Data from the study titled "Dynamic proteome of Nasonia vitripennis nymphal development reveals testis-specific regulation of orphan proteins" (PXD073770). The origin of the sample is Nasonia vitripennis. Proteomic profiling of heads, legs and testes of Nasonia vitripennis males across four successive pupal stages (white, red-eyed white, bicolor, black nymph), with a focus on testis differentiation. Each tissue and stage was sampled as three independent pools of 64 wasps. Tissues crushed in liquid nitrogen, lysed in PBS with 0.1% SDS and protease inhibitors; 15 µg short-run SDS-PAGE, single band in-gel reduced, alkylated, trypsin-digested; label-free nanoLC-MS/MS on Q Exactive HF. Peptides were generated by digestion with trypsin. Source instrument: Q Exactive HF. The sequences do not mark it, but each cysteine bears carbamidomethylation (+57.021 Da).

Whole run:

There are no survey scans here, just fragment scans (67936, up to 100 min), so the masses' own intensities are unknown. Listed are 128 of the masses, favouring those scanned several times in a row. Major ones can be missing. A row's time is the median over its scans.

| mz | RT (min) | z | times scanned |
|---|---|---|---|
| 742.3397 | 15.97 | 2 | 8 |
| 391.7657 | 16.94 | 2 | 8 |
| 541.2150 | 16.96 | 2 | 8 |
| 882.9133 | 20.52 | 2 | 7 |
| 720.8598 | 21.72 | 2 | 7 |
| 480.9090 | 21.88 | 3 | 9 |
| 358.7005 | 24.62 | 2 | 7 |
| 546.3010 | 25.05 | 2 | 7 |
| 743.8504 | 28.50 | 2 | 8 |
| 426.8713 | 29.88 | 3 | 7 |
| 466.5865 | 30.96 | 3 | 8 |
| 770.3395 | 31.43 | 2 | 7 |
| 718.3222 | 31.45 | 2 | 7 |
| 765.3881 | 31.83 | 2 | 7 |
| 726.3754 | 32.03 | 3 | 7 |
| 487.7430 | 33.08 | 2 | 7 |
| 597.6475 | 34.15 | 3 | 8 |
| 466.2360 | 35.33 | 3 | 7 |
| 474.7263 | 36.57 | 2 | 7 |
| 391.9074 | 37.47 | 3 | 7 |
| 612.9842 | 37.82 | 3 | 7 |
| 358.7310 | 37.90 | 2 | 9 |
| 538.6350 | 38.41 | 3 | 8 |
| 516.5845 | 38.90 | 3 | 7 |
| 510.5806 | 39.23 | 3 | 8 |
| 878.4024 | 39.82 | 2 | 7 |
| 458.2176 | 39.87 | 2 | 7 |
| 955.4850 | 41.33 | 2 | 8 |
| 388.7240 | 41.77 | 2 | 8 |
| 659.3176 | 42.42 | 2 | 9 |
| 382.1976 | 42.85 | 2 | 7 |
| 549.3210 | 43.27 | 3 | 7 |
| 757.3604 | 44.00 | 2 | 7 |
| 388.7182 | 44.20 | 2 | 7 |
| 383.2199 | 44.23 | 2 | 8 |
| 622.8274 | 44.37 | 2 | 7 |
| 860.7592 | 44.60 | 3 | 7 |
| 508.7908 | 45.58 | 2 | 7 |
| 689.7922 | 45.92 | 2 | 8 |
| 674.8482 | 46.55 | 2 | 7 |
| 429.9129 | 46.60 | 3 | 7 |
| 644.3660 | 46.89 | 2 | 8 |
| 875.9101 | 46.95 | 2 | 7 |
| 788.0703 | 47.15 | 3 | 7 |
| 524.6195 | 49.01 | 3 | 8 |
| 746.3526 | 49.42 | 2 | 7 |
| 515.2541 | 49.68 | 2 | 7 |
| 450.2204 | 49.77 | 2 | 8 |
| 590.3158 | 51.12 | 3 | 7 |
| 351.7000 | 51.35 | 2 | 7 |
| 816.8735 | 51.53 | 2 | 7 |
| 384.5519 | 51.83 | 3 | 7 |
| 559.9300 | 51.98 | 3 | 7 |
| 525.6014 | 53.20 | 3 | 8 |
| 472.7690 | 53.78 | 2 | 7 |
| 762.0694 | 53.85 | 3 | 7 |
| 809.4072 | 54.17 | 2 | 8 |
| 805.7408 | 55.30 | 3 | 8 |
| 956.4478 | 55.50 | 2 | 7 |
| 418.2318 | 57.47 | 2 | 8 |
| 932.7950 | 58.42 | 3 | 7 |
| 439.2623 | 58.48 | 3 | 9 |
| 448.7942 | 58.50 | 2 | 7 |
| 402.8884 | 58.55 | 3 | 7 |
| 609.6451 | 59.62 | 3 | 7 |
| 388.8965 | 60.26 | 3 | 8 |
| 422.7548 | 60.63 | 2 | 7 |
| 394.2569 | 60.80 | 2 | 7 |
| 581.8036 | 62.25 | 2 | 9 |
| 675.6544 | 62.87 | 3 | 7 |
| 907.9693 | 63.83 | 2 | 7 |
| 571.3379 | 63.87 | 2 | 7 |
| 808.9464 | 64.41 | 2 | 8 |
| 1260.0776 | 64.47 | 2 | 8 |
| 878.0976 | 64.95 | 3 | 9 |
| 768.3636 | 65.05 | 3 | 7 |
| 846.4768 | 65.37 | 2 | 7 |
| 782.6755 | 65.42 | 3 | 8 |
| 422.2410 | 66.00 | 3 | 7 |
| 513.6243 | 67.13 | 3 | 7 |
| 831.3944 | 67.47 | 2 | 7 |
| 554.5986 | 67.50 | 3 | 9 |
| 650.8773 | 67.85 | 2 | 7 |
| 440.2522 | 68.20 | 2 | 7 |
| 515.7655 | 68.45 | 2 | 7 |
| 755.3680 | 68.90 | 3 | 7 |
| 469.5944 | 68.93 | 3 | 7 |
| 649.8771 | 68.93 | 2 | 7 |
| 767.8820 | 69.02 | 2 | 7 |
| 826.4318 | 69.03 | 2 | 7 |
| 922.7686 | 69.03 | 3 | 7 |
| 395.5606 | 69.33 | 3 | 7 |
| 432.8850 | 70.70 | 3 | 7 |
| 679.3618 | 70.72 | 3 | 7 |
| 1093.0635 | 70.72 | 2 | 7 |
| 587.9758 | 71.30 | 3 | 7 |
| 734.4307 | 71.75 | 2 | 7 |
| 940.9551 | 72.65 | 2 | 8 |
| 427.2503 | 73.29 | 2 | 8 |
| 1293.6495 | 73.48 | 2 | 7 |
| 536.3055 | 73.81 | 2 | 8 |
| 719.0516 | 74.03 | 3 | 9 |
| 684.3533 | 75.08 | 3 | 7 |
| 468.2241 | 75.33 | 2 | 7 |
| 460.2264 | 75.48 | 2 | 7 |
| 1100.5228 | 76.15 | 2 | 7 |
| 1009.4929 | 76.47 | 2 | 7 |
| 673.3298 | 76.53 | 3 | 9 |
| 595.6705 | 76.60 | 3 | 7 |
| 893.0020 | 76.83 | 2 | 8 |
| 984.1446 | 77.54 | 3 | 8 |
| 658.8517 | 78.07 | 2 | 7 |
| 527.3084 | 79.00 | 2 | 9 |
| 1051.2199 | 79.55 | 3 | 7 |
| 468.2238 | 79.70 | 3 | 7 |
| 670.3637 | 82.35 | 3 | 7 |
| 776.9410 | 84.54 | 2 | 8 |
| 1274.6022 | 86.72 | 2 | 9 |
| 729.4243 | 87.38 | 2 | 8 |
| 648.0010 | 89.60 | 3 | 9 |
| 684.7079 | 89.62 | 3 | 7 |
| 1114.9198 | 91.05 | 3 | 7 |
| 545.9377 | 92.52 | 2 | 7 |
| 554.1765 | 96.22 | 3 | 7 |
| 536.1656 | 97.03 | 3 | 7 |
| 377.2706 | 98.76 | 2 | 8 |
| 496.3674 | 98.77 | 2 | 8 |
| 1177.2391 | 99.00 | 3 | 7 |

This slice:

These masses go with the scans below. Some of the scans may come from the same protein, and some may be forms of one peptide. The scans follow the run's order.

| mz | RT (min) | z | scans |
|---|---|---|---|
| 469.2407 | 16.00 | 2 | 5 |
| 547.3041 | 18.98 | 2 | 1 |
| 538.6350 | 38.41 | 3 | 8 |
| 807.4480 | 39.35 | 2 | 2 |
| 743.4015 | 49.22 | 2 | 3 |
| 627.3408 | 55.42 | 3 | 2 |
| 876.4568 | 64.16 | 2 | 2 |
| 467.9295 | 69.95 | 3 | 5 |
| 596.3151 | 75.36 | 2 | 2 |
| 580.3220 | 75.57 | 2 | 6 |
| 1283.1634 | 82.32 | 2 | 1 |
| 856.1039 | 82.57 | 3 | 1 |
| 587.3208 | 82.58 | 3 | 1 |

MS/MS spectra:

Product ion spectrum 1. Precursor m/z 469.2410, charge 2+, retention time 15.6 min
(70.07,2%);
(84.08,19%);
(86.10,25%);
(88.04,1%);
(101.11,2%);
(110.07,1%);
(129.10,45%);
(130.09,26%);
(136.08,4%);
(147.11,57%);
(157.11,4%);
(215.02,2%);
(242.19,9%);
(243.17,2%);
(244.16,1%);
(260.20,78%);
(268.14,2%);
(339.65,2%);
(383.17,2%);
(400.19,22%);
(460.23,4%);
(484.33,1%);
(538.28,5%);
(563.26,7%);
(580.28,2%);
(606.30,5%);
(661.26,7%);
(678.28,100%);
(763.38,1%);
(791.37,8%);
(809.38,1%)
Explained peaks: imm K-NH3 at 84.08 | imm L/I at 86.10 | imm D at 88.04 | imm K at 101.11 | y1-H2O at 129.10 | y1-NH3 at 130.09 | imm Y at 136.08 | y1 at 147.11 | y2-H2O at 242.19 | y2-NH3 at 243.17 | y2 at 260.20 | b5^2 at 339.65 | b3-NH3 at 383.17 | b3 at 400.19 | precursor-H2O^2 at 460.23 | y4 at 538.28 | b4 at 563.26 | b5-NH3 at 661.26 | b5 at 678.28 | a6 at 763.38 | b6 at 791.37
Match: RQDYDLK [98%]
From: Troponin T (A0A7M7QA75)

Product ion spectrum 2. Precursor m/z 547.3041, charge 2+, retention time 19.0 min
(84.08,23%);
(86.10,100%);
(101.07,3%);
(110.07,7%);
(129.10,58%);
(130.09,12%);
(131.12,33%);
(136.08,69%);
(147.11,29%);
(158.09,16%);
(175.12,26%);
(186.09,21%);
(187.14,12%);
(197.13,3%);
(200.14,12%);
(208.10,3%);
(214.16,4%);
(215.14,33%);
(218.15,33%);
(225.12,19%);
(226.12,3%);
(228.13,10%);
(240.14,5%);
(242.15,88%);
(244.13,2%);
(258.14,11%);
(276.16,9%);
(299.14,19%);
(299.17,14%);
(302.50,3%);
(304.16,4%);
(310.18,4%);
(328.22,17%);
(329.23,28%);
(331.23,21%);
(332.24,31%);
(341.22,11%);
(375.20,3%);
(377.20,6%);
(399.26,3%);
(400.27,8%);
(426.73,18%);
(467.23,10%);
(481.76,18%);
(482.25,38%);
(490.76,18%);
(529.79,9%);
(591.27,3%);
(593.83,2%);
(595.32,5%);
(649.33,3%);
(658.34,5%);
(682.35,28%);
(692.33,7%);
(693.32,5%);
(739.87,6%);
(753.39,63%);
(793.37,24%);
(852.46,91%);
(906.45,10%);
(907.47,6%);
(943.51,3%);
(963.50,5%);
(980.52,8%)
Explained peaks: imm K-NH3 at 84.08 | imm L/I at 86.10 | imm Q at 101.07 | imm Y at 136.08 | y1-NH3 at 158.09 | y1 at 175.12 | QV-CO internal at 200.14 | a2 at 214.16 | b2-NH3 at 225.12 | QV internal at 228.13 | VAS-H2O internal at 240.14 | b2 at 242.15 | VAS internal at 258.14 | QVA internal at 299.17 | y2 at 304.16 | b3 at 341.22 | y6^2 at 377.20 | y7^2 at 426.73 | y3 at 467.23 | y8-H2O^2 at 481.76 | y8-NH3^2 at 482.25 | y8^2 at 490.76 | y4 at 595.32 | y5 at 682.35 | y6 at 753.39 | y7 at 852.46 | y8 at 980.52
Match: IQVASKYER [99%]
From: Troponin T (A0A7M7QA75)

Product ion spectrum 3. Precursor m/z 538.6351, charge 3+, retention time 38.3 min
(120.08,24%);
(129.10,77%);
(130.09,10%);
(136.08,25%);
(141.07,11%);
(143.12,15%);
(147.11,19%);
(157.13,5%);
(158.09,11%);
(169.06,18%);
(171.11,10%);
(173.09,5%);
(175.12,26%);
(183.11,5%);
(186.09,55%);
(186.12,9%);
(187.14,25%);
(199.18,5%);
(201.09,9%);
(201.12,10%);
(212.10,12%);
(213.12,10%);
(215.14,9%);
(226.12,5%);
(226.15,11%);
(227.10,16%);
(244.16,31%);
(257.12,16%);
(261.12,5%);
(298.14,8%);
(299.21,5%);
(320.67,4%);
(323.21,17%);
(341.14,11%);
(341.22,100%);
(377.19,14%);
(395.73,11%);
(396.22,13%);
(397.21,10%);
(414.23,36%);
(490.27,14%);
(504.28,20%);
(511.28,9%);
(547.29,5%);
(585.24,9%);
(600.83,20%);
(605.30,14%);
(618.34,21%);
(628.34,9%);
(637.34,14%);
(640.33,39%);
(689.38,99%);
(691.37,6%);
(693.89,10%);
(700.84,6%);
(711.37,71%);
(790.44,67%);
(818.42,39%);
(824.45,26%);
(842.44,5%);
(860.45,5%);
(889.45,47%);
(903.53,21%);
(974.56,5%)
Explained peaks: y1-H2O at 129.10 | y1-NH3 at 130.09 | imm Y at 136.08 | y1 at 147.11 | y3^2 at 171.11 | EA-CO internal at 173.09 | b2 at 186.12 | LT-CO internal at 187.14 | EA internal at 201.09 | LT internal at 215.14 | y2-H2O at 226.15 | PE internal at 227.10 | y2 at 244.16 | YP internal at 261.12 | PEA internal at 298.14 | b3 at 299.21 | b6^2 at 320.67 | y3-H2O at 323.21 | y3 at 341.22 | y7^2 at 395.73 | b4-H2O at 396.22 | b4-NH3 at 397.21 | b4 at 414.23 | y4 at 504.28 | b5 at 511.28 | b11-NH3^2 at 547.29 | y11^2 at 600.83 | b12-H2O^2 at 628.34 | b12^2 at 637.34 | b6 at 640.33 | b7 at 711.37 | y7 at 790.44 | b8 at 824.45 | y8 at 903.53 | y9 at 974.56
Match: KGLDPEALTGKYPPK [99%]
From: Troponin T (A0A7M7QA75)

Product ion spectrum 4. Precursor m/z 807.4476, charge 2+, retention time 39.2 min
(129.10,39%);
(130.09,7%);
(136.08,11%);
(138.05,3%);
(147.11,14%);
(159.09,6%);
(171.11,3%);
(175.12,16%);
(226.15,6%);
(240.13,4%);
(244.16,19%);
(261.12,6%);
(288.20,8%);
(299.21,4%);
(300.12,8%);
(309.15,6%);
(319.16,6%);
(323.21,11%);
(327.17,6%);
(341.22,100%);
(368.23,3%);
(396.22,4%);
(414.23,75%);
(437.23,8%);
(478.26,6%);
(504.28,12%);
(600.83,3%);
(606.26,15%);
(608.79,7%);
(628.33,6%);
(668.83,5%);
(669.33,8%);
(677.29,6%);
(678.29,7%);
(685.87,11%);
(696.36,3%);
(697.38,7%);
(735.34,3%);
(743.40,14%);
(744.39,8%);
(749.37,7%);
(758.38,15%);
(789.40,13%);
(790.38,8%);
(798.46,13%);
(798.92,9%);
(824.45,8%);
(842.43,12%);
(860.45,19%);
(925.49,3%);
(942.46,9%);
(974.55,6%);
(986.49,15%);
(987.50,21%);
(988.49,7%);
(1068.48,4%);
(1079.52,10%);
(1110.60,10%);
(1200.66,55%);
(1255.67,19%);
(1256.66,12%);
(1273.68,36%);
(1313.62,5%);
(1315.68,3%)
Same neutral mass as scan 3, in a different charge state. The peaks in common include scan 3's b4, b8, y1, y2, y3, y4, y9 and y11^2.
Explained peaks: y1-H2O at 129.10 | y1-NH3 at 130.09 | imm Y at 136.08 | y1 at 147.11 | GL internal at 171.11 | y2-H2O at 226.15 | y2 at 244.16 | YP internal at 261.12 | b3 at 299.21 | y3-H2O at 323.21 | y3 at 341.22 | b4-H2O at 396.22 | b4 at 414.23 | y4 at 504.28 | y11^2 at 600.83 | b12-H2O^2 at 628.33 | b13^2 at 685.87 | y14^2 at 743.40 | precursor-NH3^2 at 798.92 | b8 at 824.45 | b9 at 925.49 | y9 at 974.55 | b11 at 1110.60 | y11 at 1200.66 | b12-H2O at 1255.67 | b12-NH3 at 1256.66 | b12 at 1273.68 | y12 at 1315.68
Match: KGLDPEALTGKYPPK [99%]
From: Troponin T (A0A7M7QA75)

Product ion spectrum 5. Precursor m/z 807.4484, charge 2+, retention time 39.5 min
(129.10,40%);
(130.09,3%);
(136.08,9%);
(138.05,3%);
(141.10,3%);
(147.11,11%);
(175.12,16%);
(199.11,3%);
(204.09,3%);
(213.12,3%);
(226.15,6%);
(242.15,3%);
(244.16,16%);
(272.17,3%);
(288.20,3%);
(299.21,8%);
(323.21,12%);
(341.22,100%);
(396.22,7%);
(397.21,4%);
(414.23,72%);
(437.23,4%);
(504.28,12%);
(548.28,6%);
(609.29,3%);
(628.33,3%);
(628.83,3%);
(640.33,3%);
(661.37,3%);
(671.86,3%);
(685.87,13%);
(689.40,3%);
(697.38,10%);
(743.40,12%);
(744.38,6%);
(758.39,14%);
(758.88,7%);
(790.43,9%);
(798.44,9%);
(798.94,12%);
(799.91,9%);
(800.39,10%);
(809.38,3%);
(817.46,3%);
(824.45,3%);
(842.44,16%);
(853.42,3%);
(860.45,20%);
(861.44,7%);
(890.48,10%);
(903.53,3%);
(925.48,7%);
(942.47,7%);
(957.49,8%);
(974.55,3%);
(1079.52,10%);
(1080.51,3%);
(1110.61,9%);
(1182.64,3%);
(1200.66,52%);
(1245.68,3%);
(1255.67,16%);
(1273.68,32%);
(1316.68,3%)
The same neutral mass as scan 3, at another charge. The peaks in common include that scan's b6, b8, y1, y2, y3, y4, y7 and y8.
Explained peaks: y1-H2O at 129.10 | y1-NH3 at 130.09 | imm Y at 136.08 | y1 at 147.11 | y2-H2O at 226.15 | y2 at 244.16 | b3 at 299.21 | y3-H2O at 323.21 | y3 at 341.22 | b4-H2O at 396.22 | b4-NH3 at 397.21 | b4 at 414.23 | y4 at 504.28 | b12-H2O^2 at 628.33 | b12-NH3^2 at 628.83 | b6 at 640.33 | b13^2 at 685.87 | y6 at 689.40 | y14^2 at 743.40 | y7 at 790.43 | precursor-H2O^2 at 798.44 | precursor-NH3^2 at 798.94 | b8 at 824.45 | y8 at 903.53 | b11 at 1110.61 | y11-H2O at 1182.64 | y11 at 1200.66 | a12 at 1245.68 | b12-H2O at 1255.67 | b12 at 1273.68
Match: KGLDPEALTGKYPPK [99%]
From: Troponin T (A0A7M7QA75)

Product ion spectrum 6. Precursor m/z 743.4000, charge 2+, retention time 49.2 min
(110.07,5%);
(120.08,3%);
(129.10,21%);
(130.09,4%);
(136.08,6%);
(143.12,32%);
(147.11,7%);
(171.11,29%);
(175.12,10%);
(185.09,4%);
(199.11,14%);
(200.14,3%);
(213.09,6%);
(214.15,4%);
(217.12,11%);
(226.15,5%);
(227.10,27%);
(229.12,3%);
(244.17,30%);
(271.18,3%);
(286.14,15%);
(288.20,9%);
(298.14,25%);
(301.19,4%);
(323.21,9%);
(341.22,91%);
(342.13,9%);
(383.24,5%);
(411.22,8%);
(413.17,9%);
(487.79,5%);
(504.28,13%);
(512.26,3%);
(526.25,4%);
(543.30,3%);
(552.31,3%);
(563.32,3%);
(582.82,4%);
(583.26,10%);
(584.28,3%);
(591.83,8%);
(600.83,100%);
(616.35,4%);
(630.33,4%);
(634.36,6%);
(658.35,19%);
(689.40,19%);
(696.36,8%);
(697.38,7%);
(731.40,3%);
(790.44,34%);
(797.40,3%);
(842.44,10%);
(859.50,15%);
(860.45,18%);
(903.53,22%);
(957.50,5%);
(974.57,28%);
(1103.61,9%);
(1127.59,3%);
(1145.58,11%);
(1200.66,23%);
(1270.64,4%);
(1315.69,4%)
Relative to scan 4, this peptide measures about 128.10 Da lighter. Recurring here: scan 4's y1, y2, y3, y4, y9, y11, y11^2 and y12. Moved by the same mass: scan 4's b3 to 171.11 (b2 here), b4 to 286.14 (b3 here), b8 to 696.36 (b7 here), b9 to 797.40 (b8 here), b12 to 1145.58 (b11 here).
Explained peaks: y1-H2O at 129.10 | y1-NH3 at 130.09 | imm Y at 136.08 | a2 at 143.12 | y1 at 147.11 | b2 at 171.11 | DP-CO internal at 185.09 | PE-CO internal at 199.11 | DP internal at 213.09 | y2-H2O at 226.15 | PE internal at 227.10 | LD internal at 229.12 | y2 at 244.17 | b3 at 286.14 | PEA internal at 298.14 | y3-H2O at 323.21 | y3 at 341.22 | DPE internal at 342.13 | PEAL internal at 411.22 | DPEA internal at 413.17 | y9^2 at 487.79 | y4 at 504.28 | y10-H2O^2 at 543.30 | y10^2 at 552.31 | y11-H2O^2 at 591.83 | y11^2 at 600.83 | y12^2 at 658.35 | y6 at 689.40 | b7 at 696.36 | y7 at 790.44 | b8 at 797.40 | y8 at 903.53 | y9 at 974.57 | y10 at 1103.61 | b11 at 1145.58 | y11 at 1200.66 | y12 at 1315.69
Match: GLDPEALTGKYPPK [99%]
From: Troponin T (A0A7M7QA75)

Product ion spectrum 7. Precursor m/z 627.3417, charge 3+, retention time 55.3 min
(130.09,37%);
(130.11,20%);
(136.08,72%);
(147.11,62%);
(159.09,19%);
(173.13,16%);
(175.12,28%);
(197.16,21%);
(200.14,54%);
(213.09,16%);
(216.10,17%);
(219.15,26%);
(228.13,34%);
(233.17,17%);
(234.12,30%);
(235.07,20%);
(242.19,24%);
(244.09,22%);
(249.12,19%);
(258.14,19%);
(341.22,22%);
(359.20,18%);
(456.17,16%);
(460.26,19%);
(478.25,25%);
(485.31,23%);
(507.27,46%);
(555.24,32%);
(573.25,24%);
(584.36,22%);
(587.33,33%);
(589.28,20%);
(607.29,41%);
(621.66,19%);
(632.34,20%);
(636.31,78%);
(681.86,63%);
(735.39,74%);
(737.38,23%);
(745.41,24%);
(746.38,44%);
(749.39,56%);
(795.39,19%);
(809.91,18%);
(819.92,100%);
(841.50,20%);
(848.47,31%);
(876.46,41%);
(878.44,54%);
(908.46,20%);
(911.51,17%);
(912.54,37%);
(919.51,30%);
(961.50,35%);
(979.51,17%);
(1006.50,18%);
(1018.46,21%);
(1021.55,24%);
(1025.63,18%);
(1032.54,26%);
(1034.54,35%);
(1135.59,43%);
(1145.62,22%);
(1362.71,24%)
Explained peaks: y1-NH3 at 130.09 | y1 at 147.11 | GGL internal at 228.13 | b2 at 242.19 | EGG internal at 244.09 | y2-H2O at 258.14 | y8^2 at 460.26 | y4 at 478.25 | y5-H2O at 589.28 | y5 at 607.29 | precursor-NH3^3 at 621.66 | b6 at 632.34 | y13^2 at 681.86 | y6 at 735.39 | y14-H2O^2 at 737.38 | y14^2 at 746.38 | y15^2 at 819.92 | y7 at 848.47 | y16^2 at 876.46 | y8 at 919.51 | b9 at 961.50 | b10 at 1032.54 | y9 at 1034.54 | y10 at 1135.59 | b11 at 1145.62 | y13 at 1362.71
Match: KLFEGGLTDAIKETTEK [99%]
From: Troponin T (A0A7M7QA75)

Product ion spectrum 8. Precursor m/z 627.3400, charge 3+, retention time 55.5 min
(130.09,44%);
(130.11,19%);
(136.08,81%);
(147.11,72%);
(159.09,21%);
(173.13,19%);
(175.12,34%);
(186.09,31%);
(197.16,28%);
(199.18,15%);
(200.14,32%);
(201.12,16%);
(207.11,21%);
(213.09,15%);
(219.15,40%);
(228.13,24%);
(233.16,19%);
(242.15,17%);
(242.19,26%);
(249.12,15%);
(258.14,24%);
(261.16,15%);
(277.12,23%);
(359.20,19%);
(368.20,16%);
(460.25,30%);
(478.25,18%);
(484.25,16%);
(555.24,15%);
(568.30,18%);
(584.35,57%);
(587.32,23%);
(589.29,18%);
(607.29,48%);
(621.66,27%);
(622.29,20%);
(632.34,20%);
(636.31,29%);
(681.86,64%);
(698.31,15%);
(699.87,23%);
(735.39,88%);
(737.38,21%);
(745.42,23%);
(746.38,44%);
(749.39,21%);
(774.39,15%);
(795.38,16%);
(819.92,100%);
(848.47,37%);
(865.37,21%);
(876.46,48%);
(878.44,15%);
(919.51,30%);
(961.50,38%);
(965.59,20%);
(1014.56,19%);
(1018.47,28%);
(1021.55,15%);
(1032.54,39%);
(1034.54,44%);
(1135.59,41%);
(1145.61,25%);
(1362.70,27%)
The same precursor as scan 7 and at about the same time. Shared peaks include that scan's y8^2, y9, y10, y13, y13^2, y14^2, y15^2 and y16^2.
Explained peaks: y1-NH3 at 130.09 | y1 at 147.11 | GGL internal at 228.13 | LF-CO internal at 233.16 | b2 at 242.19 | FE-CO internal at 249.12 | y2-H2O at 258.14 | LF internal at 261.16 | FE internal at 277.12 | y6^2 at 368.20 | y8^2 at 460.25 | y4 at 478.25 | y10^2 at 568.30 | y5-H2O at 589.29 | y5 at 607.29 | precursor-NH3^3 at 621.66 | b6 at 632.34 | y13^2 at 681.86 | y6 at 735.39 | y14-H2O^2 at 737.38 | b7 at 745.42 | y14^2 at 746.38 | y15^2 at 819.92 | y7 at 848.47 | y16^2 at 876.46 | y8 at 919.51 | b9 at 961.50 | b10 at 1032.54 | y9 at 1034.54 | y10 at 1135.59 | b11 at 1145.61 | y13 at 1362.70
Match: KLFEGGLTDAIKETTEK [99%]
From: Troponin T (A0A7M7QA75)

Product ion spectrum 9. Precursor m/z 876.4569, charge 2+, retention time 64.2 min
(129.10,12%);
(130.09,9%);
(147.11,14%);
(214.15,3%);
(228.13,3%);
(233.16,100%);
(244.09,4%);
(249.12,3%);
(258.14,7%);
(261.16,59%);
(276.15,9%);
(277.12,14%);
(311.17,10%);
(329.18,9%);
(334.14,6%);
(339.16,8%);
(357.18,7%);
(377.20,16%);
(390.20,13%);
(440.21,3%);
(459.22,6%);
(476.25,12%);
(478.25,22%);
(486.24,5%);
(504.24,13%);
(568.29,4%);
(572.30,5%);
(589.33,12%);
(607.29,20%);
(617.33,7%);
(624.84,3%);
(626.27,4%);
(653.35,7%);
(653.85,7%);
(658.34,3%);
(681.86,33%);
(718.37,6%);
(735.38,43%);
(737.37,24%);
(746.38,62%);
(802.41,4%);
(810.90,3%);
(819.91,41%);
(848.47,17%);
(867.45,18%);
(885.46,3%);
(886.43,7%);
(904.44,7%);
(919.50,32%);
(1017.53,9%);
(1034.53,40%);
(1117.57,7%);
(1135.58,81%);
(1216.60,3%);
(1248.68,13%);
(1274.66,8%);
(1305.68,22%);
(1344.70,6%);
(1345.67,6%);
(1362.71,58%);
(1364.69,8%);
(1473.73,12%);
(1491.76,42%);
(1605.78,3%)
Relative to scan 8, this peptide measures about 128.10 Da lighter. Shared peaks include that scan's y8, y9, y10, y10^2, y13, y13^2, y14^2 and y15^2. Moved by the same mass: scan 8's b6 to 504.24 (b5 here), b7 to 617.33 (b6 here), b10 to 904.44 (b9 here), b11 to 1017.53 (b10 here).
Explained peaks: y1-H2O at 129.10 | y1-NH3 at 130.09 | y1 at 147.11 | GGL internal at 228.13 | a2 at 233.16 | EGG internal at 244.09 | FE-CO internal at 249.12 | y2-H2O at 258.14 | b2 at 261.16 | y2 at 276.15 | FE internal at 277.12 | GGLT internal at 329.18 | FEG internal at 334.14 | EGGL internal at 357.18 | y3 at 377.20 | b3 at 390.20 | a5 at 476.25 | y4 at 478.25 | b5 at 504.24 | y10^2 at 568.29 | a6 at 589.33 | y5 at 607.29 | b6 at 617.33 | y11^2 at 624.84 | y12^2 at 653.35 | y12^2 isotope at 653.85 | y13^2 at 681.86 | b7 at 718.37 | y6 at 735.38 | y14-H2O^2 at 737.37 | y14^2 at 746.38 | y15-H2O^2 at 810.90 | y15^2 at 819.91 | y7 at 848.47 | precursor-H2O^2 at 867.45 | b9-H2O at 886.43 | b9 at 904.44 | y8 at 919.50 | b10 at 1017.53 | y9 at 1034.53 | y10-H2O at 1117.57 | y10 at 1135.58 | b12 at 1274.66 | y12 at 1305.68 | y13-H2O at 1344.70 | y13 at 1362.71 | y14-H2O at 1473.73 | y14 at 1491.76
Match: LFEGGLTDAIKETTEK [99%]
From: Troponin T (A0A7M7QA75)

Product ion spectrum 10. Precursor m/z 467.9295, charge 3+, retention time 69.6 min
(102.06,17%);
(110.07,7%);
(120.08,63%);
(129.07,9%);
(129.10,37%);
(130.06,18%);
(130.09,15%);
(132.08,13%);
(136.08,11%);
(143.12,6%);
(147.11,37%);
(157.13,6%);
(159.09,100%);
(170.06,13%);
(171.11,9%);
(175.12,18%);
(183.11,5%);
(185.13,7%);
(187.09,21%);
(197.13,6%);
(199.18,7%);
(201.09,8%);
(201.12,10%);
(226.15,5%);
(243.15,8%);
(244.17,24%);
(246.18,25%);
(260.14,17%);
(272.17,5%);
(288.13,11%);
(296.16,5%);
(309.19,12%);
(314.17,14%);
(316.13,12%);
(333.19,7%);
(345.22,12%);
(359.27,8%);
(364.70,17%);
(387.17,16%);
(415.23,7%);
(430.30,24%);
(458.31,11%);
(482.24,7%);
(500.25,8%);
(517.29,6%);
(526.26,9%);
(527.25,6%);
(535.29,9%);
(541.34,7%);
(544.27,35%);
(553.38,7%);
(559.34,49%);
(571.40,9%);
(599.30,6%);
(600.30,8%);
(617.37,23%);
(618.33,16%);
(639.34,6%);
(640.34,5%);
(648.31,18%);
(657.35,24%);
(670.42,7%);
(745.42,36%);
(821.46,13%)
Explained peaks: imm E at 102.06 | y1-H2O at 129.10 | y1-NH3 at 130.09 | y1 at 147.11 | AI-CO internal at 157.13 | imm W at 159.09 | AI internal at 185.13 | EA internal at 201.09 | b2 at 243.15 | y2 at 246.18 | WE-CO internal at 288.13 | EAI internal at 314.17 | WE internal at 316.13 | y3 at 359.27 | y6-NH3^2 at 364.70 | WEA internal at 387.17 | b4 at 415.23 | y4 at 430.30 | LWEA internal at 500.25 | b5-H2O at 526.26 | y5-H2O at 541.34 | b5 at 544.27 | y5 at 559.34 | b6-H2O at 639.34 | b6 at 657.35 | y6 at 745.42
Match: NKATELWEAIVK [99%]
From: Troponin T (A0A7M7QA75)

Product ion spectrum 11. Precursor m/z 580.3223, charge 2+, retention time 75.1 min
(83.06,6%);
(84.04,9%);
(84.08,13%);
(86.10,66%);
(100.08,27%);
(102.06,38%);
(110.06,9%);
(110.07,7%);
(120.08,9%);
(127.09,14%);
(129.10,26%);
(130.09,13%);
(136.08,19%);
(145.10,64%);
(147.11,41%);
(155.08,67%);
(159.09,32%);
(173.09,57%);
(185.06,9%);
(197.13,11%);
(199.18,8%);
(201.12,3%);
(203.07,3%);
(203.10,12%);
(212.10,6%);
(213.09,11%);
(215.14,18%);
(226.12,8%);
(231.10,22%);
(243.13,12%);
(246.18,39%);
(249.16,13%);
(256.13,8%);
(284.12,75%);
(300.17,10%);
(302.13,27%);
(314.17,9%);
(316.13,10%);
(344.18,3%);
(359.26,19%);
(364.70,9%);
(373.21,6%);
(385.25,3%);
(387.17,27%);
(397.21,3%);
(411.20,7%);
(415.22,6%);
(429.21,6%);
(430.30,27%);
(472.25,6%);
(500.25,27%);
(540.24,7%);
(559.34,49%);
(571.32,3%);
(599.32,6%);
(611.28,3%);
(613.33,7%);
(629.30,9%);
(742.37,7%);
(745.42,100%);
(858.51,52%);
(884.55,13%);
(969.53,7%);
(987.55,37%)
Relative to scan 10, the neutral mass is about 242.14 Da lighter. The peaks in common include scan 10's y1, y2, y3, y4, y5 and y6. Moved by the same mass: that scan's b4 to 173.09 (b2 here), b5 to 302.13 (b3 here), b6 to 415.22 (b4 here).
Explained peaks: imm E-H2O at 84.04 | imm K-NH3 at 84.08 | imm L/I at 86.10 | imm E at 102.06 | y1-H2O at 129.10 | y1-NH3 at 130.09 | a2 at 145.10 | y1 at 147.11 | b2-H2O at 155.08 | imm W at 159.09 | b2 at 173.09 | TE-CO internal at 203.10 | TE-H2O internal at 213.09 | EL-CO internal at 215.14 | TE internal at 231.10 | EL internal at 243.13 | y2 at 246.18 | b3-H2O at 284.12 | LW internal at 300.17 | b3 at 302.13 | EAI internal at 314.17 | WE internal at 316.13 | TEL internal at 344.18 | y3 at 359.26 | y6-NH3^2 at 364.70 | y6^2 at 373.21 | WEA internal at 387.17 | b4-H2O at 397.21 | ELW-H2O internal at 411.20 | b4 at 415.22 | ELW internal at 429.21 | y4 at 430.30 | LWEA internal at 500.25 | y5 at 559.34 | precursor-H2O^2 at 571.32 | y6 at 745.42 | y7 at 858.51 | y8-H2O at 969.53 | y8 at 987.55
Match: ATELWEAIVK [99%]
From: Troponin T (A0A7M7QA75)

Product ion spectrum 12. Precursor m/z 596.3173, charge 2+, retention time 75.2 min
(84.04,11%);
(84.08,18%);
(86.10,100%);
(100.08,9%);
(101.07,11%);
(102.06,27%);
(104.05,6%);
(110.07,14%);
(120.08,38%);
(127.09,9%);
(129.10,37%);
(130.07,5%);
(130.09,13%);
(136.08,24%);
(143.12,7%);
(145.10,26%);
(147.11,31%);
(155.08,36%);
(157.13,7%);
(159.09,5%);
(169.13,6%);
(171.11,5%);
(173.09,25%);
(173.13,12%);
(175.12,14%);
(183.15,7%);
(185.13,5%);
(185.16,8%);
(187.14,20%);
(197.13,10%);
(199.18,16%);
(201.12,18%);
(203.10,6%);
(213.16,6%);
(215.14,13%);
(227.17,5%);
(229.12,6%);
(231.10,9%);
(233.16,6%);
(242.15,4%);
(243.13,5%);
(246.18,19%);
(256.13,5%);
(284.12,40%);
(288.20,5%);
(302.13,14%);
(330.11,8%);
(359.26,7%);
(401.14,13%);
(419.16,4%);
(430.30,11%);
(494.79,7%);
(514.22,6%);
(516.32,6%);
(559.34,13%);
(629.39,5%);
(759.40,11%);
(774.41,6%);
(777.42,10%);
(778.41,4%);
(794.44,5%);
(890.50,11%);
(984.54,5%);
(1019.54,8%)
Against scan 11, the neutral mass is about 31.99 Da heavier. The peaks in common include that scan's b2, b3, y1, y2, y3, y4 and y5. Shifted by that mass: that scan's y6 to 777.42, y7 to 890.50, y8 to 1019.54.
Explained peaks: imm E-H2O at 84.04 | imm K-NH3 at 84.08 | imm L/I at 86.10 | imm E at 102.06 | y1-H2O at 129.10 | y1-NH3 at 130.09 | a2 at 145.10 | y1 at 147.11 | b2-H2O at 155.08 | AI-CO internal at 157.13 | imm W at 159.09 | b2 at 173.09 | AI internal at 185.13 | IV-CO internal at 185.16 | TE-CO internal at 203.10 | IV internal at 213.16 | EL-CO internal at 215.14 | TE internal at 231.10 | EL internal at 243.13 | y2 at 246.18 | b3-H2O at 284.12 | b3 at 302.13 | y3 at 359.26 | W(+31.99)EA-H2O internal at 401.14 | W(+31.99)EA internal at 419.16 | y4 at 430.30 | y5 at 559.34 | y6-H2O at 759.40 | y6 at 777.42 | y7 at 890.50 | y8 at 1019.54
Match: ATELW(+31.99)EAIVK [90%]
From: Troponin T (A0A7M7QA75)

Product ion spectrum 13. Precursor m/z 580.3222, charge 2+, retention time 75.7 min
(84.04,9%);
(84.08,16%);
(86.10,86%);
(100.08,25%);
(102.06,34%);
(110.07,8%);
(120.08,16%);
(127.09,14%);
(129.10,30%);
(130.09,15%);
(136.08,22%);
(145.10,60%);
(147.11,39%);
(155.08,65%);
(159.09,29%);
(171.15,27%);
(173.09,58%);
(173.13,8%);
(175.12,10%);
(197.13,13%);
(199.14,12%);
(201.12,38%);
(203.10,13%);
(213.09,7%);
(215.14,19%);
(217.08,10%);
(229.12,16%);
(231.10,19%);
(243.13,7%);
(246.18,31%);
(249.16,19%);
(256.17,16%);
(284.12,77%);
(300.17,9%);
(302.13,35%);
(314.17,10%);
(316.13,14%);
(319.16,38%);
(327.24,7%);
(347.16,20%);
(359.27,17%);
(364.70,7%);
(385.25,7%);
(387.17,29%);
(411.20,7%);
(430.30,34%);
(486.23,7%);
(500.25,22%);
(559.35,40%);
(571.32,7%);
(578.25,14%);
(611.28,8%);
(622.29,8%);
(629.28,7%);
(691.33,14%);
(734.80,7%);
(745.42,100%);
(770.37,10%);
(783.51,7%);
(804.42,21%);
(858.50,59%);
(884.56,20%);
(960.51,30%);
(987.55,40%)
Same precursor as scan 11. The peaks in common include that scan's y1, y2, y3, y4, y5, y6, y7 and y8.
Explained peaks: imm E-H2O at 84.04 | imm K-NH3 at 84.08 | imm L/I at 86.10 | imm E at 102.06 | y1-H2O at 129.10 | y1-NH3 at 130.09 | a2 at 145.10 | y1 at 147.11 | b2-H2O at 155.08 | imm W at 159.09 | b2 at 173.09 | TE-CO internal at 203.10 | TE-H2O internal at 213.09 | EL-CO internal at 215.14 | TE internal at 231.10 | EL internal at 243.13 | y2 at 246.18 | b3-H2O at 284.12 | LW internal at 300.17 | b3 at 302.13 | EAI internal at 314.17 | WE internal at 316.13 | y3 at 359.27 | y6-NH3^2 at 364.70 | WEA internal at 387.17 | y4 at 430.30 | LWEA internal at 500.25 | y5 at 559.35 | precursor-H2O^2 at 571.32 | y6 at 745.42 | y7 at 858.50 | y8 at 987.55
Match: ATELWEAIVK [99%]
From: Troponin T (A0A7M7QA75)

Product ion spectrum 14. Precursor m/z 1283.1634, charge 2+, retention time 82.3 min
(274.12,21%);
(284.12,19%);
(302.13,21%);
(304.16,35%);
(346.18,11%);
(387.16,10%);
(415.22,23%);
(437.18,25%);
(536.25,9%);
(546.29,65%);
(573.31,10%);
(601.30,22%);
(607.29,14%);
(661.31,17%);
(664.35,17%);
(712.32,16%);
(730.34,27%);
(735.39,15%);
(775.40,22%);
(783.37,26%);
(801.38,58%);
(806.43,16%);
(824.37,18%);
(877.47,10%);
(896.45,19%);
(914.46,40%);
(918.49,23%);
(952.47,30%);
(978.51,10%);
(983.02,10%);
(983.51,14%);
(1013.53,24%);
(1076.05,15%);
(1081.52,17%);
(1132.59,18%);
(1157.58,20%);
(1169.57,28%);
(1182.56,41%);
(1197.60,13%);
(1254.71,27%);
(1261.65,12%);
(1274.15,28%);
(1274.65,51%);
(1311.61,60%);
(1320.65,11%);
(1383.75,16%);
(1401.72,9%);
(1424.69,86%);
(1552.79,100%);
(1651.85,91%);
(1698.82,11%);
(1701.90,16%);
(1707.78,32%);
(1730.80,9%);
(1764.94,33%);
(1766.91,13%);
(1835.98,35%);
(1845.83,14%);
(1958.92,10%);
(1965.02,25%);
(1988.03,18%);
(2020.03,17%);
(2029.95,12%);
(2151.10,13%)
Against scan 11, this peptide measures about 1405.68 Da heavier. Recurring here: scan 11's b3 and b4. Shifted by that mass: scan 11's y1 to 1552.79 (y12 here), y2 to 1651.85 (y13 here), y3 to 1764.94 (y14 here), y4 to 1835.98 (y15 here), y5 to 1965.02 (y16 here).
Explained peaks: b3-H2O at 284.12 | b3 at 302.13 | y2 at 304.16 | WEA internal at 387.16 | b4 at 415.22 | y4 at 546.29 | a5 at 573.31 | b5 at 601.30 | y5 at 661.31 | b6-H2O at 712.32 | b6 at 730.34 | b7-H2O at 783.37 | b7 at 801.38 | y6 at 824.37 | b8-H2O at 896.45 | b8 at 914.46 | y15^2 at 918.49 | y7 at 952.47 | y16^2 at 983.02 | y16^2 isotope at 983.51 | b9 at 1013.53 | y17^2 at 1076.05 | y8 at 1081.52 | y18^2 at 1132.59 | y9 at 1182.56 | b11 at 1254.71 | precursor-H2O^2 at 1274.15 | precursor-NH3^2 at 1274.65 | y10 at 1311.61 | b12 at 1383.75 | y11 at 1424.69 | y12 at 1552.79 | y13 at 1651.85 | y14 at 1764.94 | y15 at 1835.98 | y16 at 1965.02 | b17 at 2020.03 | y17 at 2151.10
Match: ATELWEAIVKLETEKYDLEER [99%]
From: Troponin T (A0A7M7QA75)

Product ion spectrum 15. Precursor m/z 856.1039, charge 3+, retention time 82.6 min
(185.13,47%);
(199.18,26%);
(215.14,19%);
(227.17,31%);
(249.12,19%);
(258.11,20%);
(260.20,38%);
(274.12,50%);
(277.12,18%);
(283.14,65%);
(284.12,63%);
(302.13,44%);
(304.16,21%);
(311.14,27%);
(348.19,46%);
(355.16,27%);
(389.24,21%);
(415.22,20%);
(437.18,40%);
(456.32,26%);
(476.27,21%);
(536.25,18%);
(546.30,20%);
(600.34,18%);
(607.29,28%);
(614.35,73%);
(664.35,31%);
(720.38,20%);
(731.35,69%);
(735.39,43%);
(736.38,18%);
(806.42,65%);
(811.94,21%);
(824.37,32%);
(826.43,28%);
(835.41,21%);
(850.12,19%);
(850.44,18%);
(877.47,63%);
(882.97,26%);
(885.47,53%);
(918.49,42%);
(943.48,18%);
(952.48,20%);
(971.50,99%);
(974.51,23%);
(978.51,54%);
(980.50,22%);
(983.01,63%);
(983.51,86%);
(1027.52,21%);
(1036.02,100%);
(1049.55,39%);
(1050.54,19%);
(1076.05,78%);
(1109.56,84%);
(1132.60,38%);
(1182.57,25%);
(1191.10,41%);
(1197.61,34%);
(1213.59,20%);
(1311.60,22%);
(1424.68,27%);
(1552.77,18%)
Explained peaks: b3-H2O at 284.12 | b3 at 302.13 | y2 at 304.16 | b4 at 415.22 | y4 at 546.30 | y6 at 824.37 | y13^2 at 826.43 | y14^2 at 882.97 | y15^2 at 918.49 | y7 at 952.48 | y16^2 at 983.01 | y16^2 isotope at 983.51 | y17^2 at 1076.05 | y18^2 at 1132.60 | y9 at 1182.57 | y10 at 1311.60 | y11 at 1424.68
Match: ATELWEAIVKLETEKYDLEER selected as M+1 [99%]
From: Troponin T (A0A7M7QA75)

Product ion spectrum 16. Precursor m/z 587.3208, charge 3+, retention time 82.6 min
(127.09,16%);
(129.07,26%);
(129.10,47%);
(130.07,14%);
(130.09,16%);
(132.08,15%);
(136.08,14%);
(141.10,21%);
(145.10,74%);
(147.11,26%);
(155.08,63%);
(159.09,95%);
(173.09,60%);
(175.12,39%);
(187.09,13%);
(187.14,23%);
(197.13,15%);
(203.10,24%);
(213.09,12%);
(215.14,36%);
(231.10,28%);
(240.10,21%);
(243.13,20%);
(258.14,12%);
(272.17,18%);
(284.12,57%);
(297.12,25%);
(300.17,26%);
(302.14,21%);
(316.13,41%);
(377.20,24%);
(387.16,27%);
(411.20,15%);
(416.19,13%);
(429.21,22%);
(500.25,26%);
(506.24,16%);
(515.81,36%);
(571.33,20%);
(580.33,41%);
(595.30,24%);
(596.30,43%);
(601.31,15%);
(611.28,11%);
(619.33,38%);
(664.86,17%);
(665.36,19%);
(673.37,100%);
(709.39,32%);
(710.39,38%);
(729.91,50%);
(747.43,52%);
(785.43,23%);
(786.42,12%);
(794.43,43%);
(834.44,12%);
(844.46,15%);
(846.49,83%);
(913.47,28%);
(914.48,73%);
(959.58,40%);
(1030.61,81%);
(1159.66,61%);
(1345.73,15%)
Compared with scan 11, this peptide measures about 600.31 Da heavier. The peaks in common include scan 11's b2, b3 and y1. Moved by the same mass: that scan's y2 to 846.49 (y7 here), y3 to 959.58 (y8 here), y4 to 1030.61 (y9 here), y5 to 1159.66 (y10 here), y6 to 1345.73 (y11 here).
Explained peaks: y1-H2O at 129.10 | y1-NH3 at 130.09 | a2 at 145.10 | y1 at 147.11 | b2-H2O at 155.08 | imm W at 159.09 | b2 at 173.09 | TE-CO internal at 203.10 | TE-H2O internal at 213.09 | EL-CO internal at 215.14 | TE internal at 231.10 | EL internal at 243.13 | y2-H2O at 258.14 | LW-CO internal at 272.17 | b3-H2O at 284.12 | LW internal at 300.17 | b3 at 302.14 | WE internal at 316.13 | y3 at 377.20 | WEA internal at 387.16 | ELW-H2O internal at 411.20 | ELW internal at 429.21 | LWEA internal at 500.25 | y4 at 506.24 | y9^2 at 515.81 | y10-H2O^2 at 571.33 | y10^2 at 580.33 | y5 at 619.33 | y11-NH3^2 at 664.86 | y11-NH3^2 isotope at 665.36 | y11^2 at 673.37 | y12^2 at 729.91 | y6 at 747.43 | y13-H2O^2 at 785.43 | y13^2 at 794.43 | y7 at 846.49 | y8 at 959.58 | y9 at 1030.61 | y10 at 1159.66 | y11 at 1345.73
Match: ATELWEAIVKLETEK [99%]
From: Troponin T (A0A7M7QA75)

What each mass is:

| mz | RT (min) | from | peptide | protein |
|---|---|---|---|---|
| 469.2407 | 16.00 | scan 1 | RQDYDLK | Troponin T (A0A7M7QA75) |
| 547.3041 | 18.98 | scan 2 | IQVASKYER | Troponin T (A0A7M7QA75) |
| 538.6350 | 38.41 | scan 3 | KGLDPEALTGKYPPK | Troponin T (A0A7M7QA75) |
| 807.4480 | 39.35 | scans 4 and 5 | KGLDPEALTGKYPPK | Troponin T (A0A7M7QA75) |
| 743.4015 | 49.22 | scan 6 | GLDPEALTGKYPPK | Troponin T (A0A7M7QA75) |
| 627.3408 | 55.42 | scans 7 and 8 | KLFEGGLTDAIKETTEK | Troponin T (A0A7M7QA75) |
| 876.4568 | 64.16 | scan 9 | LFEGGLTDAIKETTEK | Troponin T (A0A7M7QA75) |
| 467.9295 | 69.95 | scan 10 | NKATELWEAIVK | Troponin T (A0A7M7QA75) |
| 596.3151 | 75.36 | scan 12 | ATELW(+31.99)EAIVK | Troponin T (A0A7M7QA75) |
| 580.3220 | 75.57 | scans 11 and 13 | ATELWEAIVK | Troponin T (A0A7M7QA75) |
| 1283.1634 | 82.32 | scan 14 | ATELWEAIVKLETEKYDLEER | Troponin T (A0A7M7QA75) |
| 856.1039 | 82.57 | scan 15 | ATELWEAIVKLETEKYDLEER selected as M+1 | Troponin T (A0A7M7QA75) |
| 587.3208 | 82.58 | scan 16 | ATELWEAIVKLETEK | Troponin T (A0A7M7QA75) |

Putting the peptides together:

- Scans 1, 2, 3, 4, 5, 6, 7, 8, 9, 10, 11, 12, 13, 14, 15 and 16: 10 peptides of Troponin T (A0A7M7QA75). These scans cover residues 235-257, 260-266, 283-306 and 318-334 of its 435 residues.